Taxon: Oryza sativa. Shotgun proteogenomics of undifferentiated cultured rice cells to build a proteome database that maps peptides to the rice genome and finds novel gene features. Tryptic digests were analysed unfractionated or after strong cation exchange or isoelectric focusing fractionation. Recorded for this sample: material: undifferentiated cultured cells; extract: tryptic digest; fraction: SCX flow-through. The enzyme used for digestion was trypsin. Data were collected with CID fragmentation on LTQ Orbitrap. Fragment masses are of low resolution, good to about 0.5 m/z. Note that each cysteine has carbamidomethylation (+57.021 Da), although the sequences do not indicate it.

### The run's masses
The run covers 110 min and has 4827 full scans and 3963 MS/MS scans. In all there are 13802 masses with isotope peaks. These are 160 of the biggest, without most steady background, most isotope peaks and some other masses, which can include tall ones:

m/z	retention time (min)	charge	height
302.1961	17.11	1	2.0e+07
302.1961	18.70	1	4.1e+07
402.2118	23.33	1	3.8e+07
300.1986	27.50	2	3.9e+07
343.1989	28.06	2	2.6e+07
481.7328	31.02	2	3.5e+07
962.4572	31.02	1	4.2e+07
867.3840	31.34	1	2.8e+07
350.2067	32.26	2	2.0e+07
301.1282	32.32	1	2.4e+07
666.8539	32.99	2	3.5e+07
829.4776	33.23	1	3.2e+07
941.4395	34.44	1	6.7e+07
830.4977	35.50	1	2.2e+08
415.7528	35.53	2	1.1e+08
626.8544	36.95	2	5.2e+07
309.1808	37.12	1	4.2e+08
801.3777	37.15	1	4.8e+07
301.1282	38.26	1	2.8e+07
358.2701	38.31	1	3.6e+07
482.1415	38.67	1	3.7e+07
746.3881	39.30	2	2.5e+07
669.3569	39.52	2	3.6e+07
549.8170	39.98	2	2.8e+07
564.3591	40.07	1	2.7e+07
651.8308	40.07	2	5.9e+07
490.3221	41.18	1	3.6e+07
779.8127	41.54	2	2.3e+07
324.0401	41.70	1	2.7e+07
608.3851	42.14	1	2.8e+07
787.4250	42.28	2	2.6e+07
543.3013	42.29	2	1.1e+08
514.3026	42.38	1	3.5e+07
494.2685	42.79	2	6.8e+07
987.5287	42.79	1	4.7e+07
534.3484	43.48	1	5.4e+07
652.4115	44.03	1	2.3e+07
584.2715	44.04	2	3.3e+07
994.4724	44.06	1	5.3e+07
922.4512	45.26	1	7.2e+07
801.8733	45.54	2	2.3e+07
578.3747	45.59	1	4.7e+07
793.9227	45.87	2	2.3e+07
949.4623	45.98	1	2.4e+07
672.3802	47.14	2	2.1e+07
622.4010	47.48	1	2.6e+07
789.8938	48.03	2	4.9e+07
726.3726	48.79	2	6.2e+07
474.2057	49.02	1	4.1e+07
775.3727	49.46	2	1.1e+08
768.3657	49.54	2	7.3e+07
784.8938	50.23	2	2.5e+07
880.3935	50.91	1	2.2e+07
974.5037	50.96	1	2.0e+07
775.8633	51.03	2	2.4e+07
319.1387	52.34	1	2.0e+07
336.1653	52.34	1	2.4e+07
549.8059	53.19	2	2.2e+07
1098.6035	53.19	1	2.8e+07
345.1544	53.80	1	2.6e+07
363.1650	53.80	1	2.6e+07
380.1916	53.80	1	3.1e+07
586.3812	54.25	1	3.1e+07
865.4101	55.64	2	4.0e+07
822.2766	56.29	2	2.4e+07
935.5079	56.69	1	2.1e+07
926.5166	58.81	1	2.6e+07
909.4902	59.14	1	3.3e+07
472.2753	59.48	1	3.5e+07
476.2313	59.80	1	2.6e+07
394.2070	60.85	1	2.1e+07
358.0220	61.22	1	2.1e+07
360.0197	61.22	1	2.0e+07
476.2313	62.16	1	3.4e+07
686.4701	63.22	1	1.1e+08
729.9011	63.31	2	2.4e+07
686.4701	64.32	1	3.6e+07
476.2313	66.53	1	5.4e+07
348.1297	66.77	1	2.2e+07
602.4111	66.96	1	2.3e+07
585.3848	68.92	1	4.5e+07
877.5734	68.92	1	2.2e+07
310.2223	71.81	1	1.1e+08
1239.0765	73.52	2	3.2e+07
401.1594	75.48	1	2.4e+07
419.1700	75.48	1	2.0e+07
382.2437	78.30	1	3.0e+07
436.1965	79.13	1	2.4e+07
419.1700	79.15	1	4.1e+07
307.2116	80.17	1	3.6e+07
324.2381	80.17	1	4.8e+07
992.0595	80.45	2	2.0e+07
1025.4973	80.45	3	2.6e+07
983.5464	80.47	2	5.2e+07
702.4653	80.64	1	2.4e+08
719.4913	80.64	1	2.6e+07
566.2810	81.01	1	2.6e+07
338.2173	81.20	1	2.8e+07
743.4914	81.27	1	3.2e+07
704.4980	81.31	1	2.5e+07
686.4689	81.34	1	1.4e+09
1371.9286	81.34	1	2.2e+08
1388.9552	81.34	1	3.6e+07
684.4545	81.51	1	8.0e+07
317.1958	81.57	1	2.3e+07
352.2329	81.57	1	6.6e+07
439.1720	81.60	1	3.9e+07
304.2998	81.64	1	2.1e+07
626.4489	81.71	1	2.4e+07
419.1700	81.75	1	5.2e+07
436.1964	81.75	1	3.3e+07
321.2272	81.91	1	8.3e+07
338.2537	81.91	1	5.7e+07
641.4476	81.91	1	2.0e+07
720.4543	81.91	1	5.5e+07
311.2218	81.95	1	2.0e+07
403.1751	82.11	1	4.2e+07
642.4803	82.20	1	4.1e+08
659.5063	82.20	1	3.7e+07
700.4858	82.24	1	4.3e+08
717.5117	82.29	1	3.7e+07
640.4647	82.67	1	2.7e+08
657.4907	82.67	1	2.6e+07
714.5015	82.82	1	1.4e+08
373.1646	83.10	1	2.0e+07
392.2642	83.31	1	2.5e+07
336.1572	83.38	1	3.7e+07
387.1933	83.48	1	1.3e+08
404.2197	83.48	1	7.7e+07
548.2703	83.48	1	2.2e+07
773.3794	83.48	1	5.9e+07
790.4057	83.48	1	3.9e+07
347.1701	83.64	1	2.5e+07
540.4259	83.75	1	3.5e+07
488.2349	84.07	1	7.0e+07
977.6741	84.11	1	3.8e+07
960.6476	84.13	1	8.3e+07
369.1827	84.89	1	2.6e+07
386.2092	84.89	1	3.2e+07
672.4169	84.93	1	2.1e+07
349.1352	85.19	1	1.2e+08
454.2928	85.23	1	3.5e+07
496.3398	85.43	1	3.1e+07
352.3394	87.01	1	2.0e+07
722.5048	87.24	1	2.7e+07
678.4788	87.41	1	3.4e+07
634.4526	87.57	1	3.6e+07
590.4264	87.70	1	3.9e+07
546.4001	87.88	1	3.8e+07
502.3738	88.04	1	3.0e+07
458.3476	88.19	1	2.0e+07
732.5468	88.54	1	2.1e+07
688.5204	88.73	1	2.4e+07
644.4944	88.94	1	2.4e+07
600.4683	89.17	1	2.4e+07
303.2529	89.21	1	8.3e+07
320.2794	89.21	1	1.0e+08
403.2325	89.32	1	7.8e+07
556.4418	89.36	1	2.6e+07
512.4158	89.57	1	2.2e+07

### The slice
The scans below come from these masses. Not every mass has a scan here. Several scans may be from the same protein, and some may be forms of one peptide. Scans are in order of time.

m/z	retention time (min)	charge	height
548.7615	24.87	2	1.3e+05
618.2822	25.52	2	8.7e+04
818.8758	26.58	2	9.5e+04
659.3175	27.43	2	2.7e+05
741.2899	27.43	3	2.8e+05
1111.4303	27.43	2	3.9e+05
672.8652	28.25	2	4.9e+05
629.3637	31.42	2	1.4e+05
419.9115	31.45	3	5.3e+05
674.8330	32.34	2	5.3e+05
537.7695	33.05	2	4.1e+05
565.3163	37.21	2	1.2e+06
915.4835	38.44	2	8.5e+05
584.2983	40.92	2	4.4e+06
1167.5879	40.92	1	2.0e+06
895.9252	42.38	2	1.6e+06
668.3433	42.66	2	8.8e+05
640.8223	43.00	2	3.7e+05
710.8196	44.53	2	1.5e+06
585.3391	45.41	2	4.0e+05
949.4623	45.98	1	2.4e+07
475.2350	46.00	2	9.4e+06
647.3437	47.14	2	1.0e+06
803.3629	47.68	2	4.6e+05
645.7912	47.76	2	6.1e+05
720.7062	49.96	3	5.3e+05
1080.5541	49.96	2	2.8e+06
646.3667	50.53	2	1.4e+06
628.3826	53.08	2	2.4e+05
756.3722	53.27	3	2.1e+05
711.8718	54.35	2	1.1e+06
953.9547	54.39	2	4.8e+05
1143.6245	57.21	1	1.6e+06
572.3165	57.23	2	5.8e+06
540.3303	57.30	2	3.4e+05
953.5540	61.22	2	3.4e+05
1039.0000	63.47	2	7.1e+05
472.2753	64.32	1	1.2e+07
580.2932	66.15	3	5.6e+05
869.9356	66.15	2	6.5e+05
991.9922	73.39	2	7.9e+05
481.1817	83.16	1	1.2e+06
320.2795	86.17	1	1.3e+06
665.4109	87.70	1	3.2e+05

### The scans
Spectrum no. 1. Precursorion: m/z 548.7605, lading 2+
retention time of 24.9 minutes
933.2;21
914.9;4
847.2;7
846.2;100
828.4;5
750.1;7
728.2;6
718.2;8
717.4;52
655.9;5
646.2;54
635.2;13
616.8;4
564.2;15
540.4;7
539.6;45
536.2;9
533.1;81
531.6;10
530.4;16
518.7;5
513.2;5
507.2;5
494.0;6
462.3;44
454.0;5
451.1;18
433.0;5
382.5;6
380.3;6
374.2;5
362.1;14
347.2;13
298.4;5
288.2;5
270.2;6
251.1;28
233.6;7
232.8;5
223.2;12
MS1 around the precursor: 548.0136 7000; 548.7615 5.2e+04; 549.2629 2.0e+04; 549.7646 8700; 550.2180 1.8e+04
Candidate sequences: {"YSEALADAEK": "99%"}
Ion assignments:
- y3 +AEK, 347.2
- y4 +D, 462.3
- y5 +A, 533.1
- y6 +L, 646.2
- y7 +A, 717.4
- y8 +E, 846.2
- y9 +S, 933.2
- b2 +YS, 251.1
- b4 +EA, 451.1
- b5 +L, 564.2
- b6 +A, 635.2
- b7 +D, 750.1
- y8-H2O, 828.4
- b3-H2O, 362.1
- b4-H2O, 433.0
- a5, 536.2
- precursor-H2O²⁺, 539.6
- y7 iso1, 718.2
- y8 iso1, 847.2

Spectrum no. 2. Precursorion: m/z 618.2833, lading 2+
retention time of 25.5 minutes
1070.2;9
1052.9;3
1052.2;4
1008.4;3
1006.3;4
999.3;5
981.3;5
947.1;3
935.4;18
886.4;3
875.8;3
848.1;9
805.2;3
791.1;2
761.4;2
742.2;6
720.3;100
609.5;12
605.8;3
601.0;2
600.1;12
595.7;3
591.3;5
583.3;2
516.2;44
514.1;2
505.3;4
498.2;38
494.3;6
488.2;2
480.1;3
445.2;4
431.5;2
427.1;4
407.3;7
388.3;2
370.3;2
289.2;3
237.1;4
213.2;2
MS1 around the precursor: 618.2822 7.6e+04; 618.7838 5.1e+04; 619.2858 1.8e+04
Candidate sequences: {"ASAASGAPEGSLAM(+15.99)": "99%"}
Ion assignments:
- y2 +AM(+15.99), 237.1
- y5 +GSL, 494.3
- y7 +PE, 720.3
- y9 +GA, 848.1
- y10 +S, 935.4
- y11 +A, 1006.3
- b5, 388.3
- b6 +G, 445.2
- b7 +A, 516.2
- b9 +PE, 742.2
- b11 +GS, 886.4
- b12 +L, 999.3
- b13 +A, 1070.2
- b6-H2O, 427.1
- b7-H2O, 498.2
- b12-H2O, 981.3
- a7, 488.2
- precursor-H2O²⁺, 609.5

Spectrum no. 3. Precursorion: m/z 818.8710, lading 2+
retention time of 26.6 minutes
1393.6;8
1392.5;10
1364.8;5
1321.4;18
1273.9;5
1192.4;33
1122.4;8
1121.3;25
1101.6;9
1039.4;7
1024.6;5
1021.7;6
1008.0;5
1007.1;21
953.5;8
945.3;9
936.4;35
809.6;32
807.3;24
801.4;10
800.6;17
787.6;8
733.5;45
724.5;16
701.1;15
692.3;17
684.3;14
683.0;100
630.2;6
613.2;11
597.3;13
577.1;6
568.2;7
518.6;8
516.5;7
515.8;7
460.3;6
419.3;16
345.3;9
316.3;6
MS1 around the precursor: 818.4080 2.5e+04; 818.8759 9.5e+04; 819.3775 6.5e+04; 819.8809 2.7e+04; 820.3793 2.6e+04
Candidate sequences: {"PFAEANAEDSSVGAGSK": "90%"}
Ion assignments:
- y5, 419.3
- y8 +SSV, 692.3
- y9 +D, 807.3
- y10 +E, 936.4
- y11 +A, 1007.1
- y12 +N, 1121.3
- y13 +A, 1192.4
- y14 +E, 1321.4
- y15 +A, 1392.5
- b6, 630.2
- b7 +A, 701.1
- b9 +ED, 945.3
- b6-NH3, 613.2
- b7-H2O, 683.0
- b7-NH3, 684.3
- precursor-H2O²⁺, 809.6
- y11 iso1, 1008.0
- y12 iso1, 1122.4
- y15 iso1, 1393.6

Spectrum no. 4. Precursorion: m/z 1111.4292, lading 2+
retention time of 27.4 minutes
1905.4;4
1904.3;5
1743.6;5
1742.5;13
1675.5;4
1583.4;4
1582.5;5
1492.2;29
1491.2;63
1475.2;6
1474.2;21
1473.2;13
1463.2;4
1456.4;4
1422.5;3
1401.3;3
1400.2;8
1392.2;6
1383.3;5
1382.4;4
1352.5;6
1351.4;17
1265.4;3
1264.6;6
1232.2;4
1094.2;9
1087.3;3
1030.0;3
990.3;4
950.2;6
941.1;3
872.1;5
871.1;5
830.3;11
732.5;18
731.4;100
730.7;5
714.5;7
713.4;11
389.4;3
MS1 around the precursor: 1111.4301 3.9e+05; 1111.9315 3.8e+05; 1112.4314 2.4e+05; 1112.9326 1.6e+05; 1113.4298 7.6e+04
Candidate sequences: {"YCGVCCASCNCVPSGTAGNK": "99%"}
Ion assignments:
- y8, 731.4
- y9 +V, 830.3
- y10 +C, 990.3
- y12 +CN, 1264.6
- y13 +S, 1351.4
- y14 +A, 1422.5
- y15 +C, 1582.5
- y16 +C, 1742.5
- y19²⁺ +CGV, 1030.0
- b7, 871.1
- b10 +SCN, 1232.2
- b11 +C, 1392.2
- b12 +V, 1491.2
- b14 +PS, 1675.5
- b17 +GTA, 1904.3
- y8-H2O, 713.4
- y11-NH3, 1087.3
- b12-H2O, 1473.2
- b12-NH3, 1474.2
- a12, 1463.2
- y8 iso1, 732.5
- y12 iso1, 1265.4
- y13 iso1, 1352.5
- b12-NH3 iso1, 1475.2
- b12 iso1, 1492.2
- y15 iso1, 1583.4
- y16 iso1, 1743.6
- b17 iso1, 1905.4

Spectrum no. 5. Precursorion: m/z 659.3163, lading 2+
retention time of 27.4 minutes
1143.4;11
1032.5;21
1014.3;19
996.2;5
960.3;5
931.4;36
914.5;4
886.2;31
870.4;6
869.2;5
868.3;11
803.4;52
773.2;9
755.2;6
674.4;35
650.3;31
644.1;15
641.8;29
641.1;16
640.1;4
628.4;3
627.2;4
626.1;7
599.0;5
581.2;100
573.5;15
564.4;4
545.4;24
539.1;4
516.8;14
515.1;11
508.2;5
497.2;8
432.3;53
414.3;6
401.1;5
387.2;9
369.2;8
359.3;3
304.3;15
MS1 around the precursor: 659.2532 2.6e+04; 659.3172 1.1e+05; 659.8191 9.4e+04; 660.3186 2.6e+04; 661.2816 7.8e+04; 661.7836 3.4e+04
Candidate sequences: {"GDLTQEEIQER": "99%"}
Ion assignments:
- y2 +ER, 304.3
- y3 +Q, 432.3
- y4 +I, 545.4
- y5 +E, 674.4
- y6 +E, 803.4
- y7 +Q, 931.4
- y8 +T, 1032.5
- y8²⁺, 516.8
- y9²⁺ +L, 573.5
- b4, 387.2
- b5 +Q, 515.1
- b6 +E, 644.1
- b7 +E, 773.2
- b8 +I, 886.2
- b9 +Q, 1014.3
- b10 +E, 1143.4
- y3-H2O, 414.3
- y7-NH3, 914.5
- y9-H2O²⁺, 564.4
- b4-H2O, 369.2
- b5-H2O, 497.2
- b6-H2O, 626.1
- b7-H2O, 755.2
- b8-H2O, 868.3
- a4, 359.3
- precursor-H2O²⁺, 650.3
- b8-H2O iso1, 869.2

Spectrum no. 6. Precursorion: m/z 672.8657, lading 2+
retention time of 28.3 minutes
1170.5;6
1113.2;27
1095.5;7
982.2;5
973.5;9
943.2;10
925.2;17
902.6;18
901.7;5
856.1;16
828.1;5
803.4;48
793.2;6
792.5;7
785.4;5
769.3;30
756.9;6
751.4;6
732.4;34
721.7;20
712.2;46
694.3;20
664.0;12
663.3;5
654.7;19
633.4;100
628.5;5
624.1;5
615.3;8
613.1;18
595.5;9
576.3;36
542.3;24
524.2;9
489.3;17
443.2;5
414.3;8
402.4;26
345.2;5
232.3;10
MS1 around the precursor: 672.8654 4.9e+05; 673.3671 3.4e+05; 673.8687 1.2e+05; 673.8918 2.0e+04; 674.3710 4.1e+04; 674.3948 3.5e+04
Candidate sequences: {"ATAQAVAVGSSGLGR": "99%"}
Ion assignments:
- y2 +GR, 232.3
- y3 +L, 345.2
- y5 +SG, 489.3
- y6 +S, 576.3
- y7 +G, 633.4
- y8 +V, 732.4
- y9 +A, 803.4
- y10 +V, 902.6
- y11 +A, 973.5
- b5, 443.2
- b6 +V, 542.3
- b7 +A, 613.1
- b8 +V, 712.2
- b9 +G, 769.3
- b14, 1170.5
- y7-H2O, 615.3
- y9-H2O, 785.4
- y14-H2O²⁺, 628.5
- b6-H2O, 524.2
- b7-H2O, 595.5
- b8-H2O, 694.3
- b9-H2O, 751.4
- b13-H2O, 1095.5
- y4 or y9²⁺, 402.4
- precursor-H2O²⁺, 664.0

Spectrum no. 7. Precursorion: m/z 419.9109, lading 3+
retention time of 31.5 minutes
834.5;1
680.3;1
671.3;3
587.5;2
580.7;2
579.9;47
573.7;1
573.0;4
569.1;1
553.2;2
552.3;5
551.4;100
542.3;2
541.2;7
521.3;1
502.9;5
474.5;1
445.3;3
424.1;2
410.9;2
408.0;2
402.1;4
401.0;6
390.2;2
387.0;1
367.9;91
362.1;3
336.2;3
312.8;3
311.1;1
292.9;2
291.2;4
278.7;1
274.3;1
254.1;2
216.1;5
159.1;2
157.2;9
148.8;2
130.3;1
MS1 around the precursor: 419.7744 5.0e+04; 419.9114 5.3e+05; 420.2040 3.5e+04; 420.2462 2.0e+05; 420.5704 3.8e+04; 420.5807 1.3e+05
Candidate sequences: {"VGPGLYPEIGKK": "99%"}
Ion assignments:
- y4, 445.3
- y6 +PE, 671.3
- y6²⁺, 336.2
- y9²⁺ +GLY, 502.9
- y10²⁺ +P, 551.4
- y10³⁺, 367.9
- y11²⁺ +G, 579.9
- b2 +VG, 157.2
- b3 +P, 254.1
- b5 +GL, 424.1

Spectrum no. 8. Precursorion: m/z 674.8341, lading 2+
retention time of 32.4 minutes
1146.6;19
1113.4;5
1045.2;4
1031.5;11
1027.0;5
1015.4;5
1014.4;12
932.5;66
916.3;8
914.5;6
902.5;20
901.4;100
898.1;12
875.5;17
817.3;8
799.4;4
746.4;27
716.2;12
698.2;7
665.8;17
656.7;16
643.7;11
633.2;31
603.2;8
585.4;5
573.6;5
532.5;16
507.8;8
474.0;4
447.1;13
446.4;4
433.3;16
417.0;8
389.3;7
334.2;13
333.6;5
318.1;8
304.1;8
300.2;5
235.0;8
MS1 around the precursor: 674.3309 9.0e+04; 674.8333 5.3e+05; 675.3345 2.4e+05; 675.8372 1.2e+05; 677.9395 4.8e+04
Candidate sequences: {"TTDVGELTVEER": "99%"}
Ion assignments:
- y2 +ER, 304.1
- y3 +E, 433.3
- y4 +V, 532.5
- y5 +T, 633.2
- y6 +L, 746.4
- y7 +E, 875.5
- y8 +G, 932.5
- y9 +V, 1031.5
- y10 +D, 1146.6
- y10²⁺, 573.6
- b3 +TTD, 318.1
- b4 +V, 417.0
- b5 +G, 474.0
- b6 +E, 603.2
- b7 +L, 716.2
- b8 +T, 817.3
- b9 +V, 916.3
- b10 +E, 1045.2
- y8-H2O, 914.5
- y9-NH3, 1014.4
- b3-H2O, 300.2
- b6-H2O, 585.4
- b7-H2O, 698.2
- b8-H2O, 799.4
- a4, 389.3
- a5, 446.4
- precursor-H2O²⁺, 665.8
- y9-NH3 iso1, 1015.4

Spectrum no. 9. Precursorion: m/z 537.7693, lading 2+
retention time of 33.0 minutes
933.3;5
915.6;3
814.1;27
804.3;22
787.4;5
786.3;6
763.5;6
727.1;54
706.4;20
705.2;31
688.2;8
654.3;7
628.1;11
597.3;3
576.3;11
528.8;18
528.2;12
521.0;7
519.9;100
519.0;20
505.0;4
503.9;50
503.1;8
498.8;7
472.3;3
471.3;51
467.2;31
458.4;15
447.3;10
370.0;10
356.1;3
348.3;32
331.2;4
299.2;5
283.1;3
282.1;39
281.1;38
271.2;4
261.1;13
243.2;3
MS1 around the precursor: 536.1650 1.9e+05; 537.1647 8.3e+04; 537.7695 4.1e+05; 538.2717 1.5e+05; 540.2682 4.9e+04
Candidate sequences: {"(+42.01)-VEVEEVSNK": "99%"}
Ion assignments:
- y2 +NK, 261.1
- y3 +S, 348.3
- y4 +V, 447.3
- y5 +E, 576.3
- y6 +E, 705.2
- y7 +V, 804.3
- y8 +E, 933.3
- y8²⁺, 467.2
- b2 +(+42.01)-VE, 271.2
- b3 +V, 370.0
- b5 +EE, 628.1
- b6 +V, 727.1
- b7 +S, 814.1
- y3-NH3, 331.2
- y6-NH3, 688.2
- precursor-H2O²⁺, 528.8

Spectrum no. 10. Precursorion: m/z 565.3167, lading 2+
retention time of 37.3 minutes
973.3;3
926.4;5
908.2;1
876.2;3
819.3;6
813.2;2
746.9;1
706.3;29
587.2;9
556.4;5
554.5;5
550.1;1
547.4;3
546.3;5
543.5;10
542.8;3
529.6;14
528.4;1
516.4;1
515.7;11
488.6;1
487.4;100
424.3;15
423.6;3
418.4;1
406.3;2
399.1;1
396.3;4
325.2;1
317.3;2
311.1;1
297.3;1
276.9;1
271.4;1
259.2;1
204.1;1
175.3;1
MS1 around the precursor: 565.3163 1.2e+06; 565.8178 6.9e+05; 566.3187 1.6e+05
Compared with scan 7, this peptide measures about 128.09 Da lighter. The peaks in common include that scan's b5. Shifted by that mass, divided by the ion's charge: that scan's y6 to 543.5 (y5 here), y10²⁺ to 487.4 (y9²⁺ here), y11²⁺ to 515.7 (y10²⁺ here).
Candidate sequences: {"VGPGLYPEIGK": "99%"}
Ion assignments:
- y5, 543.5
- y6 +Y, 706.3
- y7 +L, 819.3
- y8 +G, 876.2
- y9 +P, 973.3
- y9²⁺, 487.4
- y10²⁺ +G, 515.7
- b5, 424.3
- b6 +Y, 587.2
- b9 +PEI, 926.4
- precursor-H2O²⁺, 556.4

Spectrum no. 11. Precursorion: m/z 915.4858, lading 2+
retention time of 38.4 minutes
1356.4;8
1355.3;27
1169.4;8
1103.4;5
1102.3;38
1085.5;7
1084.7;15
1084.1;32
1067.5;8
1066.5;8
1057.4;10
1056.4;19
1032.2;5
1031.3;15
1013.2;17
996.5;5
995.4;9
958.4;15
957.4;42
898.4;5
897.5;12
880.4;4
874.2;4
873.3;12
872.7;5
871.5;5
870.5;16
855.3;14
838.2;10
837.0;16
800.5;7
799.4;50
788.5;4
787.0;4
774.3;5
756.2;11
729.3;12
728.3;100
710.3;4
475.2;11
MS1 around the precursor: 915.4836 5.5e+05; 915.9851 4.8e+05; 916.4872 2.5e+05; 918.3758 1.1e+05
Candidate sequences: {"ASVGSGSDIVSAAPGVSLQK": "90%"}
Ion assignments:
- y4, 475.2
- y7 +PGV, 728.3
- y8 +A, 799.4
- y9 +A, 870.5
- y10 +S, 957.4
- y11 +V, 1056.4
- y12 +I, 1169.4
- y17²⁺, 787.0
- b9, 774.3
- b10 +V, 873.3
- b12 +SA, 1031.3
- b13 +A, 1102.3
- b16 +PGV, 1355.3
- y7-H2O, 710.3
- b9-H2O, 756.2
- b10-H2O, 855.3
- b12-H2O, 1013.2
- y7 iso1, 729.3
- y8 iso1, 800.5
- y9 iso1, 871.5
- b10 iso1, 874.2
- y10 iso1, 958.4
- b12 iso1, 1032.2
- y11 iso1, 1057.4
- b13 iso1, 1103.4
- b16 iso1, 1356.4

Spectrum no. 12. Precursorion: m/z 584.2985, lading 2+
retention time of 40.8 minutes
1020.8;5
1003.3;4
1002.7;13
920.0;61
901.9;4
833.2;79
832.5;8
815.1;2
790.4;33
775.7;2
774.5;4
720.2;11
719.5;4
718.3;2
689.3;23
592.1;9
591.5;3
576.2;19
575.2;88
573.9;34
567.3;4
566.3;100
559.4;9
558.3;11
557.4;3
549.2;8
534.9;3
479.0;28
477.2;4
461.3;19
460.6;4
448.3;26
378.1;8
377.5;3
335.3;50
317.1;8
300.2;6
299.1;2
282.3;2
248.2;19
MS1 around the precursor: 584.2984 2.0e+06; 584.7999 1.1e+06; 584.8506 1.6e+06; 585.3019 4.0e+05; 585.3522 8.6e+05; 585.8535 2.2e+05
Candidate sequences: {"(+42.01)-GDYTIQISTK": "99%"}
Ion assignments:
- y2 +TK, 248.2
- y3 +S, 335.3
- y4 +I, 448.3
- y6 +IQ, 689.3
- y7 +T, 790.4
- y8²⁺ +Y, 477.2
- y9²⁺ +D, 534.9
- b3 +(+42.01)-GDY, 378.1
- b4 +T, 479.0
- b5 +I, 592.1
- b6 +Q, 720.2
- b7 +I, 833.2
- y3-H2O, 317.1
- y5-H2O, 558.3
- b9-H2O, 1003.3
- precursor-H2O²⁺, 575.2

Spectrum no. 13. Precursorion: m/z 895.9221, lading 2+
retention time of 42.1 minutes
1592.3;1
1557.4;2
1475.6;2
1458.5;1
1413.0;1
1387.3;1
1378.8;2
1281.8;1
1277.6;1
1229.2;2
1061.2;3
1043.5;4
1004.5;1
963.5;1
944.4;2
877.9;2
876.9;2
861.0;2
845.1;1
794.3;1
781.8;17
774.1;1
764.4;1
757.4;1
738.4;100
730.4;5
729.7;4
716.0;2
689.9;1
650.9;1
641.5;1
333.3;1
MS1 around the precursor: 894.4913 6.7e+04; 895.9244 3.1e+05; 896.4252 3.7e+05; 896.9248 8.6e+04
Candidate sequences: {"DLSPPSCAQCLSAAVSK": "99%"}
Ion assignments:
- y14, 1475.6
- y14²⁺, 738.4
- y15²⁺ +S, 781.8
- b11, 1229.2
- b15, 1557.4

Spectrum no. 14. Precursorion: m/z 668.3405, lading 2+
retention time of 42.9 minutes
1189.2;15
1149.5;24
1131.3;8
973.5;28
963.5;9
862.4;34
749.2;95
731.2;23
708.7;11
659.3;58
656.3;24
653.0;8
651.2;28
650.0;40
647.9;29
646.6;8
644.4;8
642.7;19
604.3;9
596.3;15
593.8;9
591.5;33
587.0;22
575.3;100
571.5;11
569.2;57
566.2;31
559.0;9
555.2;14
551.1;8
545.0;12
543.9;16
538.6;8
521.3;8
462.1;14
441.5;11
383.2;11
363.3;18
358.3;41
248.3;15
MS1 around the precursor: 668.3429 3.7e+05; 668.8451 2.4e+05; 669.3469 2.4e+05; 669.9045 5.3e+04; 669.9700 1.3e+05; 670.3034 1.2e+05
Candidate sequences: {"SVWTISAEVDTK": "99%"}
Ion assignments:
- y2 +TK, 248.3
- y3 +D, 363.3
- y4 +V, 462.1
- y5 +E, 591.5
- y7 +SA, 749.2
- y8 +I, 862.4
- y9 +T, 963.5
- y10 +W, 1149.5
- y10²⁺, 575.3
- b9, 973.5
- y6-H2O, 644.4
- b5-H2O, 569.2
- b6-H2O, 656.3
- precursor-H2O²⁺, 659.3

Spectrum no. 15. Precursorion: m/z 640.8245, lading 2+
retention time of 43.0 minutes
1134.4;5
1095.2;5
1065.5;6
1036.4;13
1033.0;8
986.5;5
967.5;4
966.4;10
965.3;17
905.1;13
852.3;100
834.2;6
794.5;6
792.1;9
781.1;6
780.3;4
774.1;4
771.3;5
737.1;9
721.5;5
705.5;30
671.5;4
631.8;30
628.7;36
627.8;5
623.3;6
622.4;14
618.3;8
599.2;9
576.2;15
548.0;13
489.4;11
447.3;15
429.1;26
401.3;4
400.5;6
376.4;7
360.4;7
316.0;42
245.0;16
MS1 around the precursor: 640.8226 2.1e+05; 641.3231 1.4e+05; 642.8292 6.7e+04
Candidate sequences: {"DEAIFSEIQTK": "99%"}
Ion assignments:
- y4, 489.4
- y5 +E, 618.3
- y6 +S, 705.5
- y7 +F, 852.3
- y8 +I, 965.3
- y9 +A, 1036.4
- b2 +DE, 245.0
- b3 +A, 316.0
- b4 +I, 429.1
- b5 +F, 576.2
- b7 +SE, 792.1
- b8 +I, 905.1
- b10 +QT, 1134.4
- y7-H2O, 834.2
- b7-H2O, 774.1
- a4, 401.3
- precursor-H2O²⁺, 631.8
- y8 iso1, 966.4

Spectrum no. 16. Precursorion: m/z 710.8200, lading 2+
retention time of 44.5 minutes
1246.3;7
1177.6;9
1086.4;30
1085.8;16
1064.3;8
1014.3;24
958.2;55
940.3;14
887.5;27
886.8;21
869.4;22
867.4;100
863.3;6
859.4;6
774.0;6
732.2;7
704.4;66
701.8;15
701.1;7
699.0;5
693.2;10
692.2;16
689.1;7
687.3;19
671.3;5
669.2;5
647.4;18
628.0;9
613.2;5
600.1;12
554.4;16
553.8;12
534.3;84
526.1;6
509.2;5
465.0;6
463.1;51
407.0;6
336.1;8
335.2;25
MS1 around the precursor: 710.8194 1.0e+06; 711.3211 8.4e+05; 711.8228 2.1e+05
Candidate sequences: {"GYDAFYGLAQCR": "99%"}
Ion assignments:
- y2 +CR, 335.2
- y3 +Q, 463.1
- y4 +A, 534.3
- y5 +L, 647.4
- y6 +G, 704.4
- y7 +Y, 867.4
- y8 +F, 1014.3
- y9 +A, 1085.8
- b4, 407.0
- b5 +F, 554.4
- b8 +YGL, 887.5
- b9 +A, 958.2
- b10 +Q, 1086.4
- y6-NH3, 687.3
- b8-H2O, 869.4
- b9-H2O, 940.3
- a5, 526.1
- a8, 859.4
- precursor-H2O²⁺, 701.8

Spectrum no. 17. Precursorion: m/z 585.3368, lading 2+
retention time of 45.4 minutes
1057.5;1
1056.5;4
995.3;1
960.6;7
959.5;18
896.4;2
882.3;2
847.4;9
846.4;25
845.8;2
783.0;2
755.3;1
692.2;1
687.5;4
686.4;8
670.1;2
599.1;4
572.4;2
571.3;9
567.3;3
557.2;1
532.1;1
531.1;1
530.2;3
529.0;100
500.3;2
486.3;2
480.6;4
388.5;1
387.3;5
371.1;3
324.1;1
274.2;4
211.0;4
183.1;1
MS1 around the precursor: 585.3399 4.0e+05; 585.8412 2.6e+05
Candidate sequences: {"IPLCDALIVR": "99%"}
Ion assignments:
- y2 +VR, 274.2
- y3 +I, 387.3
- y4 +L, 500.3
- y5 +A, 571.3
- y6 +D, 686.4
- y7 +C, 846.4
- y8 +L, 959.5
- y9 +P, 1056.5
- y9²⁺, 529.0
- b2 +IP, 211.0
- b3 +L, 324.1
- b5 +CD, 599.1
- a2, 183.1
- y5 iso1, 572.4
- y6 iso1, 687.5
- y7 iso1, 847.4
- y8 iso1, 960.6
- y9 iso1, 1057.5

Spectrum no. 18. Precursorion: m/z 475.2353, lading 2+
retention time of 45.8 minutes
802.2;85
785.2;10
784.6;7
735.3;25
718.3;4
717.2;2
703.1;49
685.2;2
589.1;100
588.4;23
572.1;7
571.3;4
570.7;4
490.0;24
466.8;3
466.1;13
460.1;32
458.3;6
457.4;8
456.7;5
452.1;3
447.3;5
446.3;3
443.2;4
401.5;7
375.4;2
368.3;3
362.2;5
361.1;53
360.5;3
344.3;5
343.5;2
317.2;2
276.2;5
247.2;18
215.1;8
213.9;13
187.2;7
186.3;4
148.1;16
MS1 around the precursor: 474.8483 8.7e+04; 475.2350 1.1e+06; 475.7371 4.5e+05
Candidate sequences: {"DVFQVNVE": "99%"}
Ion assignments:
- y1 +E, 148.1
- y2 +V, 247.2
- y3 +N, 361.1
- y4 +V, 460.1
- y5 +Q, 588.4
- y6 +F, 735.3
- b4, 490.0
- b5 +V, 589.1
- b6 +N, 703.1
- b7 +V, 802.2
- y4-NH3, 443.2
- y6-H2O, 717.2
- y6-NH3, 718.3
- b5-NH3, 572.1
- b6-H2O, 685.2
- b7-NH3, 785.2
- a2, 187.2
- precursor-H2O²⁺, 466.1

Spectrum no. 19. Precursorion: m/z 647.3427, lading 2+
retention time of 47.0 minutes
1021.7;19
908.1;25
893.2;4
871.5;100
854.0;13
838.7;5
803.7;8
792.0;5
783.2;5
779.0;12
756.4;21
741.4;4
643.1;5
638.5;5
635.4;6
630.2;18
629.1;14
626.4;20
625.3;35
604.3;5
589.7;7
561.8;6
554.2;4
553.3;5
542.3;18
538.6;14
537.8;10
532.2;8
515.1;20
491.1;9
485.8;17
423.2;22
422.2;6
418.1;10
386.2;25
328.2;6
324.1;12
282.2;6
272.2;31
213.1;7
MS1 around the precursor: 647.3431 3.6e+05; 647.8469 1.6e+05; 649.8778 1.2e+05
Candidate sequences: {"(-17.03)-QVLVDLQENPR": "99%"}
Ion assignments:
- y2 +PR, 272.2
- y3 +N, 386.2
- y4 +E, 515.1
- y5 +Q, 643.1
- y6 +L, 756.4
- y7 +D, 871.5
- y8²⁺ +V, 485.8
- y9²⁺ +L, 542.3
- b3 +(-17.03)-QVL, 324.1
- b4 +V, 423.2
- y5-H2O, 625.3
- precursor-H2O²⁺, 638.5

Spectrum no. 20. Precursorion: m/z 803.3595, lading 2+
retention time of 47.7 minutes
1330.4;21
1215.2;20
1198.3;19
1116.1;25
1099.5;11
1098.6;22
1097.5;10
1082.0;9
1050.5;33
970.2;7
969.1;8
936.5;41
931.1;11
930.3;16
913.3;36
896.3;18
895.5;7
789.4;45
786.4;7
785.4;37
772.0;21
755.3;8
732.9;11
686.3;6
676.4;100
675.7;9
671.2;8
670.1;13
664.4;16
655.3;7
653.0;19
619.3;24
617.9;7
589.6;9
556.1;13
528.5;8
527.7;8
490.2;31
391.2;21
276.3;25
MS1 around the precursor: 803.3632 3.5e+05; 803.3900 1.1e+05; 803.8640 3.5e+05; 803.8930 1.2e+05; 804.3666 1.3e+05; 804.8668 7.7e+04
Candidate sequences: {"YDNYNFLGEVDTR": "99%"}
Ion assignments:
- y2 +TR, 276.3
- y3 +D, 391.2
- y4 +V, 490.2
- y5 +E, 619.3
- y6 +G, 676.4
- y7 +L, 789.4
- y8 +F, 936.5
- y9 +N, 1050.5
- y11²⁺ +NY, 664.4
- b4, 556.1
- b5 +N, 670.1
- b7 +FL, 930.3
- b10 +GEV, 1215.2
- b11 +D, 1330.4
- y11-H2O²⁺, 655.3
- b5-NH3, 653.0
- b7-NH3, 913.3
- b8-H2O, 969.1
- b9-H2O, 1098.6
- b7 iso1, 931.1
- b9-H2O iso1, 1099.5

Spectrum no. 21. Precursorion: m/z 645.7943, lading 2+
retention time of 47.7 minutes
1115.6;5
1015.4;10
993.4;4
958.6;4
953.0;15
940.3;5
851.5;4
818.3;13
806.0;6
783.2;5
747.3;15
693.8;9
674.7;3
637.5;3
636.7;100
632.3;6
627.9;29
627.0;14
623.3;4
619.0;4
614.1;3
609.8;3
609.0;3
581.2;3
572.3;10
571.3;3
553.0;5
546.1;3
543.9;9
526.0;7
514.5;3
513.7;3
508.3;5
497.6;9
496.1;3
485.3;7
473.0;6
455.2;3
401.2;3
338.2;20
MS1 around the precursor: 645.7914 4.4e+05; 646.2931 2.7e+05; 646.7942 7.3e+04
Candidate sequences: {"(+42.01)-SGAGGTADFFYR": "99%"}
Ion assignments:
- y2 +YR, 338.2
- y3 +F, 485.3
- y4 +F, 632.3
- y5 +D, 747.3
- y6 +A, 818.3
- y11²⁺, 581.2
- b6, 473.0
- b10, 953.0
- y9-H2O, 1015.4
- y11-H2O²⁺, 572.3
- b6-H2O, 455.2
- b7 or y10-H2O²⁺, 543.9
- precursor-H2O²⁺, 636.7

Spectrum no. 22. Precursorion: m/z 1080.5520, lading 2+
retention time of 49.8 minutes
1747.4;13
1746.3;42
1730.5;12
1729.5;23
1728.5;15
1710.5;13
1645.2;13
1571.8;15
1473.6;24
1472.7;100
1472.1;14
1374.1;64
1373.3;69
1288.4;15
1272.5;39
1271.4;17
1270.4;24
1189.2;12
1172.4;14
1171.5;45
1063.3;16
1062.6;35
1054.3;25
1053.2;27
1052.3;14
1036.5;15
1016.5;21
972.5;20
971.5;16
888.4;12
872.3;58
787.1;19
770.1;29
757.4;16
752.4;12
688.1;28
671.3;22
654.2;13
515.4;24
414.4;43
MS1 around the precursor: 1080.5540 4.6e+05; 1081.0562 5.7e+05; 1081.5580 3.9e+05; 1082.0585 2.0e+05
Candidate sequences: {"ANSDSNVVTTVTVDELTPGLK": "99%"}
Ion assignments:
- y4, 414.4
- y5 +T, 515.4
- y7 +EL, 757.4
- y8 +D, 872.3
- y9 +V, 971.5
- y11 +VT, 1171.5
- y12 +T, 1272.5
- y13 +T, 1373.3
- y14 +V, 1472.7
- y15 +V, 1571.8
- b7, 688.1
- b8 +V, 787.1
- b9 +T, 888.4
- b13, 1288.4
- b7-NH3, 671.3
- b8-NH3, 770.1
- b13-H2O, 1270.4
- b13-H2O iso1, 1271.4
- y14 iso1, 1473.6

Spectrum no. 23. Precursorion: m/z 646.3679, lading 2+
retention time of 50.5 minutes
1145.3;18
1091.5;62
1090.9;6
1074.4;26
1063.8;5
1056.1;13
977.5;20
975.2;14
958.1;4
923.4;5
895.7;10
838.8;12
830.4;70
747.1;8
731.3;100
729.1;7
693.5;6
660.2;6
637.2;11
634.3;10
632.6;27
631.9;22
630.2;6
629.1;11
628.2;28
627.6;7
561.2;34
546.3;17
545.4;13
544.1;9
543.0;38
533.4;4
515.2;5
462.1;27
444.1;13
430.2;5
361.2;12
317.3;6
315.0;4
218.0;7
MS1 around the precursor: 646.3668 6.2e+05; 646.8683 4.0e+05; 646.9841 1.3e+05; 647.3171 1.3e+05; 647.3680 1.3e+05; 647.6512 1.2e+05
Candidate sequences: {"SINFVVSDLVAK": "99%"}
Ion assignments:
- y2 +AK, 218.0
- y3 +V, 317.3
- y4 +L, 430.2
- y5 +D, 545.4
- y7 +VS, 731.3
- y8 +V, 830.4
- y9 +F, 977.5
- y10 +N, 1091.5
- y10²⁺, 546.3
- b3 +SIN, 315.0
- b4 +F, 462.1
- b5 +V, 561.2
- b6 +V, 660.2
- b7 +S, 747.1
- b9 +DL, 975.2
- b10 +V, 1074.4
- b11 +A, 1145.3
- b4-H2O, 444.1
- b5-H2O, 543.0
- b7-H2O, 729.1
- precursor-H2O²⁺, 637.2

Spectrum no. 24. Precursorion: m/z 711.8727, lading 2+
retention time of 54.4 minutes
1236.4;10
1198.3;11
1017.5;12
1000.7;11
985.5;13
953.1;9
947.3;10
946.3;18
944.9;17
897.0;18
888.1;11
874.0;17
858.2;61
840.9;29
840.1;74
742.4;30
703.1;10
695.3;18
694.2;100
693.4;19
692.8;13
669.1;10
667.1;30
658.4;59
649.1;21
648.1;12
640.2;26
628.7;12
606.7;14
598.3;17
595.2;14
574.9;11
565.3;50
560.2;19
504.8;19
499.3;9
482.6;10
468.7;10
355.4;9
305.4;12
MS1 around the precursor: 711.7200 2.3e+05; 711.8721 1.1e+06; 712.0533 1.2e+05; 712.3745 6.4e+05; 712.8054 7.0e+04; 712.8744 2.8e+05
Candidate sequences: {"EYLEPLLSTSTVA": "35%"}
Ion assignments:
- y6, 565.3
- y10, 1017.5
- b7, 858.2
- precursor-H2O²⁺, 703.1

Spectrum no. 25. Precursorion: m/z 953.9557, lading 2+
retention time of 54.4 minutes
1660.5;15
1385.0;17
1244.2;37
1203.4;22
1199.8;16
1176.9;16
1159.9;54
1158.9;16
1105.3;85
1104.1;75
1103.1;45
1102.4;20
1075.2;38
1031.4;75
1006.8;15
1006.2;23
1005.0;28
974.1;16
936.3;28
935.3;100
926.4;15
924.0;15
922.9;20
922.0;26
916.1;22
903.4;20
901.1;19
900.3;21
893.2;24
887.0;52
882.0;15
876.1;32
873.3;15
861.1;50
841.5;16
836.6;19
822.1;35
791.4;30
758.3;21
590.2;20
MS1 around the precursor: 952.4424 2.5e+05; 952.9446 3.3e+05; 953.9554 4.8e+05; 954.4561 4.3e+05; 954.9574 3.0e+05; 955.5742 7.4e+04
Candidate sequences: {"FTAEDVAAAGAAGASLQEID": "80%"}
Ion assignments:
- y9, 903.4
- y10 +A, 974.1
- y11 +G, 1031.4
- y12 +A, 1102.4
- y14 +AA, 1244.2
- b9, 876.1
- b12 +GAA, 1075.2
- b14 +GA, 1203.4
- b18, 1660.5
- y7-NH3, 758.3

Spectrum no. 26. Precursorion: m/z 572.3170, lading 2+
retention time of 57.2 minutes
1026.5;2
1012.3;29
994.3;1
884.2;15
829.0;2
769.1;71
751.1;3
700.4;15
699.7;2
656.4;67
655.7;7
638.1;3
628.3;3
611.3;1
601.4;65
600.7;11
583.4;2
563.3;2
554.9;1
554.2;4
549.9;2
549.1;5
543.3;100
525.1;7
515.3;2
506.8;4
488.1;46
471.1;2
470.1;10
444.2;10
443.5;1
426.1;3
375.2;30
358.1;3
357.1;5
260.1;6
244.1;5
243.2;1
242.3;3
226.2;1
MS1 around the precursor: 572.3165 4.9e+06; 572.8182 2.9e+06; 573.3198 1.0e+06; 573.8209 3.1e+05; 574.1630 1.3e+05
Candidate sequences: {"VSGAEVILDQI": "99%"}
Ion assignments:
- y2 +QI, 260.1
- y3 +D, 375.2
- y4 +L, 488.1
- y5 +I, 601.4
- y6 +V, 700.4
- b3 +VSG, 244.1
- b5 +AE, 444.2
- b6 +V, 543.3
- b7 +I, 656.4
- b8 +L, 769.1
- b9 +D, 884.2
- b10 +Q, 1012.3
- y2-H2O, 242.3
- y3-H2O, 357.1
- y5-H2O, 583.4
- b5-H2O, 426.1
- b6-H2O, 525.1
- b7-H2O, 638.1
- a6, 515.3
- a7, 628.3

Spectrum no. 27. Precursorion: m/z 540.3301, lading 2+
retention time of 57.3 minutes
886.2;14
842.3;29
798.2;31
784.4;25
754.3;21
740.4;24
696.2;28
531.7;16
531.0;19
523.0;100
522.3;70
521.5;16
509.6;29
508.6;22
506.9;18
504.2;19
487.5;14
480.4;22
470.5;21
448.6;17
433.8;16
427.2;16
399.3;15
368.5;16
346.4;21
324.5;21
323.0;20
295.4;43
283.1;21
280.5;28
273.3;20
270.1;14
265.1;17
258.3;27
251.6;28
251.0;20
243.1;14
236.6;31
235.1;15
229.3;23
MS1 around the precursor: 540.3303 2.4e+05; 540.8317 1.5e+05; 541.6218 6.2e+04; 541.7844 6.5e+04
Candidate sequences: none found

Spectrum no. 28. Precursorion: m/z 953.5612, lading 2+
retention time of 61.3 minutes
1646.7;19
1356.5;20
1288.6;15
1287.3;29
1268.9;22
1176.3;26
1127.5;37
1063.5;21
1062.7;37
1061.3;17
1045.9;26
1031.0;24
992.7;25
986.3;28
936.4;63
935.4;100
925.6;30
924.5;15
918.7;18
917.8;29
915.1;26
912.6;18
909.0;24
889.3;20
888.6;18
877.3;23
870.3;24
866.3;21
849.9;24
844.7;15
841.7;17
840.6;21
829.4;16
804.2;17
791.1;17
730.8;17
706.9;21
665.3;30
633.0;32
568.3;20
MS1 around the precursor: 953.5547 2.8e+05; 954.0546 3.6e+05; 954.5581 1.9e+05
Candidate sequences: no confident match

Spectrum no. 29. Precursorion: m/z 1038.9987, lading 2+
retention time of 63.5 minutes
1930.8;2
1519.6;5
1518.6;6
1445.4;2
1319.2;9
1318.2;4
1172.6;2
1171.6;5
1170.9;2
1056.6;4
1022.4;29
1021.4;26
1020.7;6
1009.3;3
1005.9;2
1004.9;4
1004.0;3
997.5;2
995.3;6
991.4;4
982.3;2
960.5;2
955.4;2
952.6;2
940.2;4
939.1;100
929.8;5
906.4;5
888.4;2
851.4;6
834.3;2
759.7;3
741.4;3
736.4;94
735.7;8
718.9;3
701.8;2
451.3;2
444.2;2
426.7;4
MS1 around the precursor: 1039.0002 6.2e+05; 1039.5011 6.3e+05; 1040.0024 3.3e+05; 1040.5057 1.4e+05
Candidate sequences: {"LSPGGFSLFDTCYDLSGLK": "99%"}
Ion assignments:
- y8, 955.4
- y9 +T, 1056.6
- y10 +D, 1171.6
- y13 +SLF, 1518.6
- y13²⁺, 759.7
- y17²⁺, 939.1
- y18²⁺ +S, 982.3
- b9, 906.4
- b10 +D, 1021.4
- b13 +TCY, 1445.4
- b18, 1930.8
- y17-H2O²⁺, 929.8
- b8-H2O, 741.4
- b9-H2O, 888.4
- y10 iso1, 1172.6
- y13 iso1, 1519.6

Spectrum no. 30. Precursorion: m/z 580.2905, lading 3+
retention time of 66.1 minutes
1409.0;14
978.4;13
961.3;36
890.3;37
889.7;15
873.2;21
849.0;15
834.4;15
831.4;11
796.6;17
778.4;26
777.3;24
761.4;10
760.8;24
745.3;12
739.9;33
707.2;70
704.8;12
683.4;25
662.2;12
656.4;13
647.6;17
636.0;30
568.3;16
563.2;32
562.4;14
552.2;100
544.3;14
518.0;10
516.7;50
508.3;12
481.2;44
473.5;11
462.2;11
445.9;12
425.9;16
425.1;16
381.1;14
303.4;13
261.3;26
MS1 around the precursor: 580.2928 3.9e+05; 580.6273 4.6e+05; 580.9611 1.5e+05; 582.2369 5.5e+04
Candidate sequences: {"ANLEYAVEAAADFLNK": "99%"}
Ion assignments:
- y5, 636.0
- y6 +A, 707.2
- y7 +A, 778.4
- y8²⁺ +A, 425.1
- y9 +E, 978.4
- y12²⁺ +YAV, 656.4
- y14²⁺ +LE, 777.3
- y15²⁺ +N, 834.4
- b6, 662.2
- b8 +VE, 890.3
- b8²⁺, 445.9
- b9 +A, 961.3
- b9²⁺, 481.2
- b10²⁺ +A, 516.7
- b11²⁺ +A, 552.2
- b13²⁺ +DF, 683.4
- b14²⁺ +L, 739.9
- b15²⁺ +N, 796.6
- a5, 563.2
- y4²⁺ or y2, 261.3

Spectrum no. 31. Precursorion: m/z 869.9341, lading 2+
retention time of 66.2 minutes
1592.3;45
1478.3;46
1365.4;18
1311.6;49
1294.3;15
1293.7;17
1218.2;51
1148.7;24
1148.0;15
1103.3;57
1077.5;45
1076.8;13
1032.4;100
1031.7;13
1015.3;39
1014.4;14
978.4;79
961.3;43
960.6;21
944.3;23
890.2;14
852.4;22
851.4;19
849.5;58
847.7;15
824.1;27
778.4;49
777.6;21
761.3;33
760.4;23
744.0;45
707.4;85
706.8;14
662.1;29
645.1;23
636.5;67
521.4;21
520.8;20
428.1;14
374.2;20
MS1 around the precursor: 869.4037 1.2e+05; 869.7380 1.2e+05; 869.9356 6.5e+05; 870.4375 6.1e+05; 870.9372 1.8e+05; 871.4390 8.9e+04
Same neutral mass as scan 30, at another charge and at about the same time. Shared peaks include that scan's b6, b8, b9, y5, y6, y7, y9 and y14²⁺.
Candidate sequences: {"ANLEYAVEAAADFLNK": "99%"}
Ion assignments:
- y3 +LNK, 374.2
- y4 +F, 521.4
- y5 +D, 636.5
- y6 +A, 707.4
- y7 +A, 778.4
- y8 +A, 849.5
- y9 +E, 978.4
- y10 +V, 1077.5
- y11 +A, 1148.7
- y12 +Y, 1311.6
- y14²⁺ +LE, 777.6
- b4, 428.1
- b6 +YA, 662.1
- b7 +V, 761.3
- b8 +E, 890.2
- b9 +A, 961.3
- b10 +A, 1032.4
- b11 +A, 1103.3
- b13 +DF, 1365.4
- y7-H2O, 760.4
- y12-H2O, 1293.7
- b6-NH3, 645.1
- b9-NH3, 944.3
- b10-H2O, 1014.4

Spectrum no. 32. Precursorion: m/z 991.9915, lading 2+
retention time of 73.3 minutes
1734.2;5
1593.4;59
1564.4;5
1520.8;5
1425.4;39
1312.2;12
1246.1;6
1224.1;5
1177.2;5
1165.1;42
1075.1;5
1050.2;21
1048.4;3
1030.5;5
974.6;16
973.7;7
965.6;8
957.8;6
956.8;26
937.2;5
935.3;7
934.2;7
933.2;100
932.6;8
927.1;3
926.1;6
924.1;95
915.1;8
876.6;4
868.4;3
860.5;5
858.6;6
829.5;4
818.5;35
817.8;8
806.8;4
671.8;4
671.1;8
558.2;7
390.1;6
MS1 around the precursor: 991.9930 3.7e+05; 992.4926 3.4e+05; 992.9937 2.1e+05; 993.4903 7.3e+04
Candidate sequences: {"YLLPALFDPDTSACSTLV": "90%"}
Ion assignments:
- y10, 1050.2
- y11 +D, 1165.1
- y12 +F, 1312.2
- y13 +L, 1425.4
- y15 +PA, 1593.4
- b3 +YLL, 390.1
- b5 +PA, 558.2
- b6 +L, 671.1
- b7 +F, 818.5
- b8 +D, 933.2
- b9 +P, 1030.5
- b14, 1564.4
- b8-H2O, 915.1
- b8 iso1, 934.2

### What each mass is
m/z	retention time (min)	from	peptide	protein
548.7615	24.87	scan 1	YSEALADAEK	STI1 domain-containing protein (B9F1C2)
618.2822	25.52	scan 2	ASAASGAPEGSLAM(+15.99)	60 kDa chaperonin alpha subunit (Q7X9A7)
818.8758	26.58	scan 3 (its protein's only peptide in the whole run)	PFAEANAEDSSVGAGSK	Protein translation factor SUI1 homolog (B9ETQ0) (rests on one peptide)
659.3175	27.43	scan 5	GDLTQEEIQER	STI1 domain-containing protein (B9F1C2)
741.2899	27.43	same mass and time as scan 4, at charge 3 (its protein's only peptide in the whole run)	YCGVCCASCNCVPSGTAGNK	Os03g0760800 protein (Q0DNC6) (rests on one peptide)
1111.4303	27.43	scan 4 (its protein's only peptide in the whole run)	YCGVCCASCNCVPSGTAGNK	Os03g0760800 protein (Q0DNC6) (rests on one peptide)
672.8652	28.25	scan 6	ATAQAVAVGSSGLGR	33-kDa secretory protein (A0A0P0XBH0)
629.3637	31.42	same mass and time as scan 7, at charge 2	VGPGLYPEIGKK	VDAC1
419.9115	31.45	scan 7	VGPGLYPEIGKK	VDAC1
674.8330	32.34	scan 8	TTDVGELTVEER	GF14F
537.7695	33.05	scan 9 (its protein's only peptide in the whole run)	(+42.01)-VEVEEVSNK	TAP46 (rests on one peptide)
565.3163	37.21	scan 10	VGPGLYPEIGK	VDAC1
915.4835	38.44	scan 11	ASVGSGSDIVSAAPGVSLQK	PRXIIF
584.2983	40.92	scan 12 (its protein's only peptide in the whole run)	(+42.01)-GDYTIQISTK	Os05g0103500 protein (Q0DLG4) (rests on one peptide)
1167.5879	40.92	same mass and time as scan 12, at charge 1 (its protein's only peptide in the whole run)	(+42.01)-GDYTIQISTK	Os05g0103500 protein (Q0DLG4) (rests on one peptide)
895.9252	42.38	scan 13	DLSPPSCAQCLSAAVSK	33-kDa secretory protein (A0A0P0XBH0)
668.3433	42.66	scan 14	SVWTISAEVDTK	VDAC1
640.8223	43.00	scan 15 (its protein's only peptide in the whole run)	DEAIFSEIQTK	VDAC4 (rests on one peptide)
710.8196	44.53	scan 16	GYDAFYGLAQCR	33-kDa secretory protein (A0A0P0XBH0)
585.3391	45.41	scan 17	IPLCDALIVR	D-3-phosphoglycerate dehydrogenase (A0A0P0WFN9)
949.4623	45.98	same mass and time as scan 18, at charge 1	DVFQVNVE	HSP26.2 (or a close relative)
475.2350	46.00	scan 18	DVFQVNVE	HSP26.2 (or a close relative)
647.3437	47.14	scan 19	(-17.03)-QVLVDLQENPR	STI1 domain-containing protein (B9F1C2)
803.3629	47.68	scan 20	YDNYNFLGEVDTR	33-kDa secretory protein (A0A0P0XBH0)
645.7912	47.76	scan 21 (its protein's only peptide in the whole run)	(+42.01)-SGAGGTADFFYR	rRNA methyltransferase 2, mitochondrial (Q852A4) (rests on one peptide)
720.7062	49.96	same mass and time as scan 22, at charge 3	ANSDSNVVTTVTVDELTPGLK	VDAC1
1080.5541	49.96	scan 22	ANSDSNVVTTVTVDELTPGLK	VDAC1
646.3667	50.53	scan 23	SINFVVSDLVAK	33-kDa secretory protein (A0A0P0XBH0)
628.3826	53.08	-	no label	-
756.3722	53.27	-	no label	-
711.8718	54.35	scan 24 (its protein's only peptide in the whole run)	EYLEPLLSTSTVA (only a guess)	TRX-X, if the peptide is right (rests on one peptide)
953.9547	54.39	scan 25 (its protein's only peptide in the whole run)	FTAEDVAAAGAAGASLQEID (uncertain)	Os11g0151300 protein (Q0IUK5), if the peptide is right (rests on one peptide)
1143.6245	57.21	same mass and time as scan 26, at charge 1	VSGAEVILDQI	PRXIIF
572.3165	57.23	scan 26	VSGAEVILDQI	PRXIIF
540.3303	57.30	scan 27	no label	-
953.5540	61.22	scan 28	no label	-
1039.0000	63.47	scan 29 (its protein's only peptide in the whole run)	LSPGGFSLFDTCYDLSGLK	Peptidase A1 domain-containing protein (A2ZV28) (rests on one peptide)
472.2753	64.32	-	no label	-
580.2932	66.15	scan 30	ANLEYAVEAAADFLNK	PDC1
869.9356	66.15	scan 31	ANLEYAVEAAADFLNK	PDC1
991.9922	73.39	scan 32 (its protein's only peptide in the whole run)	YLLPALFDPDTSACSTLV	Phi-1 (Q67X77) (rests on one peptide)
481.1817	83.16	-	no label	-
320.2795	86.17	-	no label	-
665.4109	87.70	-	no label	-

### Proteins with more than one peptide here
- Scans 1, 5 and 19: 3 peptides of STI1 domain-containing protein (OsJ_07704, B9F1C2). These scans cover residues 52-61, 510-520 and 541-551 of its 595 residues.
- Scans 6, 13, 16, 20 and 23: 5 peptides of 33-kDa secretory protein (Os08g0136300, A0A0P0XBH0). These scans cover residues 56-67, 82-93, 133-145, 175-189 and 209-225 of its 275 residues.
- Scans 7, 10, 14 and 22: 4 peptides of Mitochondrial outer membrane protein porin 1 (VDAC1, Q6K548). These scans cover residues 2-13, 70-90 and 247-258 of its 274 residues.
- Scans 11 and 26: 2 peptides of Peroxiredoxin-2F, mitochondrial (PRXIIF, Q9SDD6). These scans cover residues 28-47 and 188-198 of its 198 residues.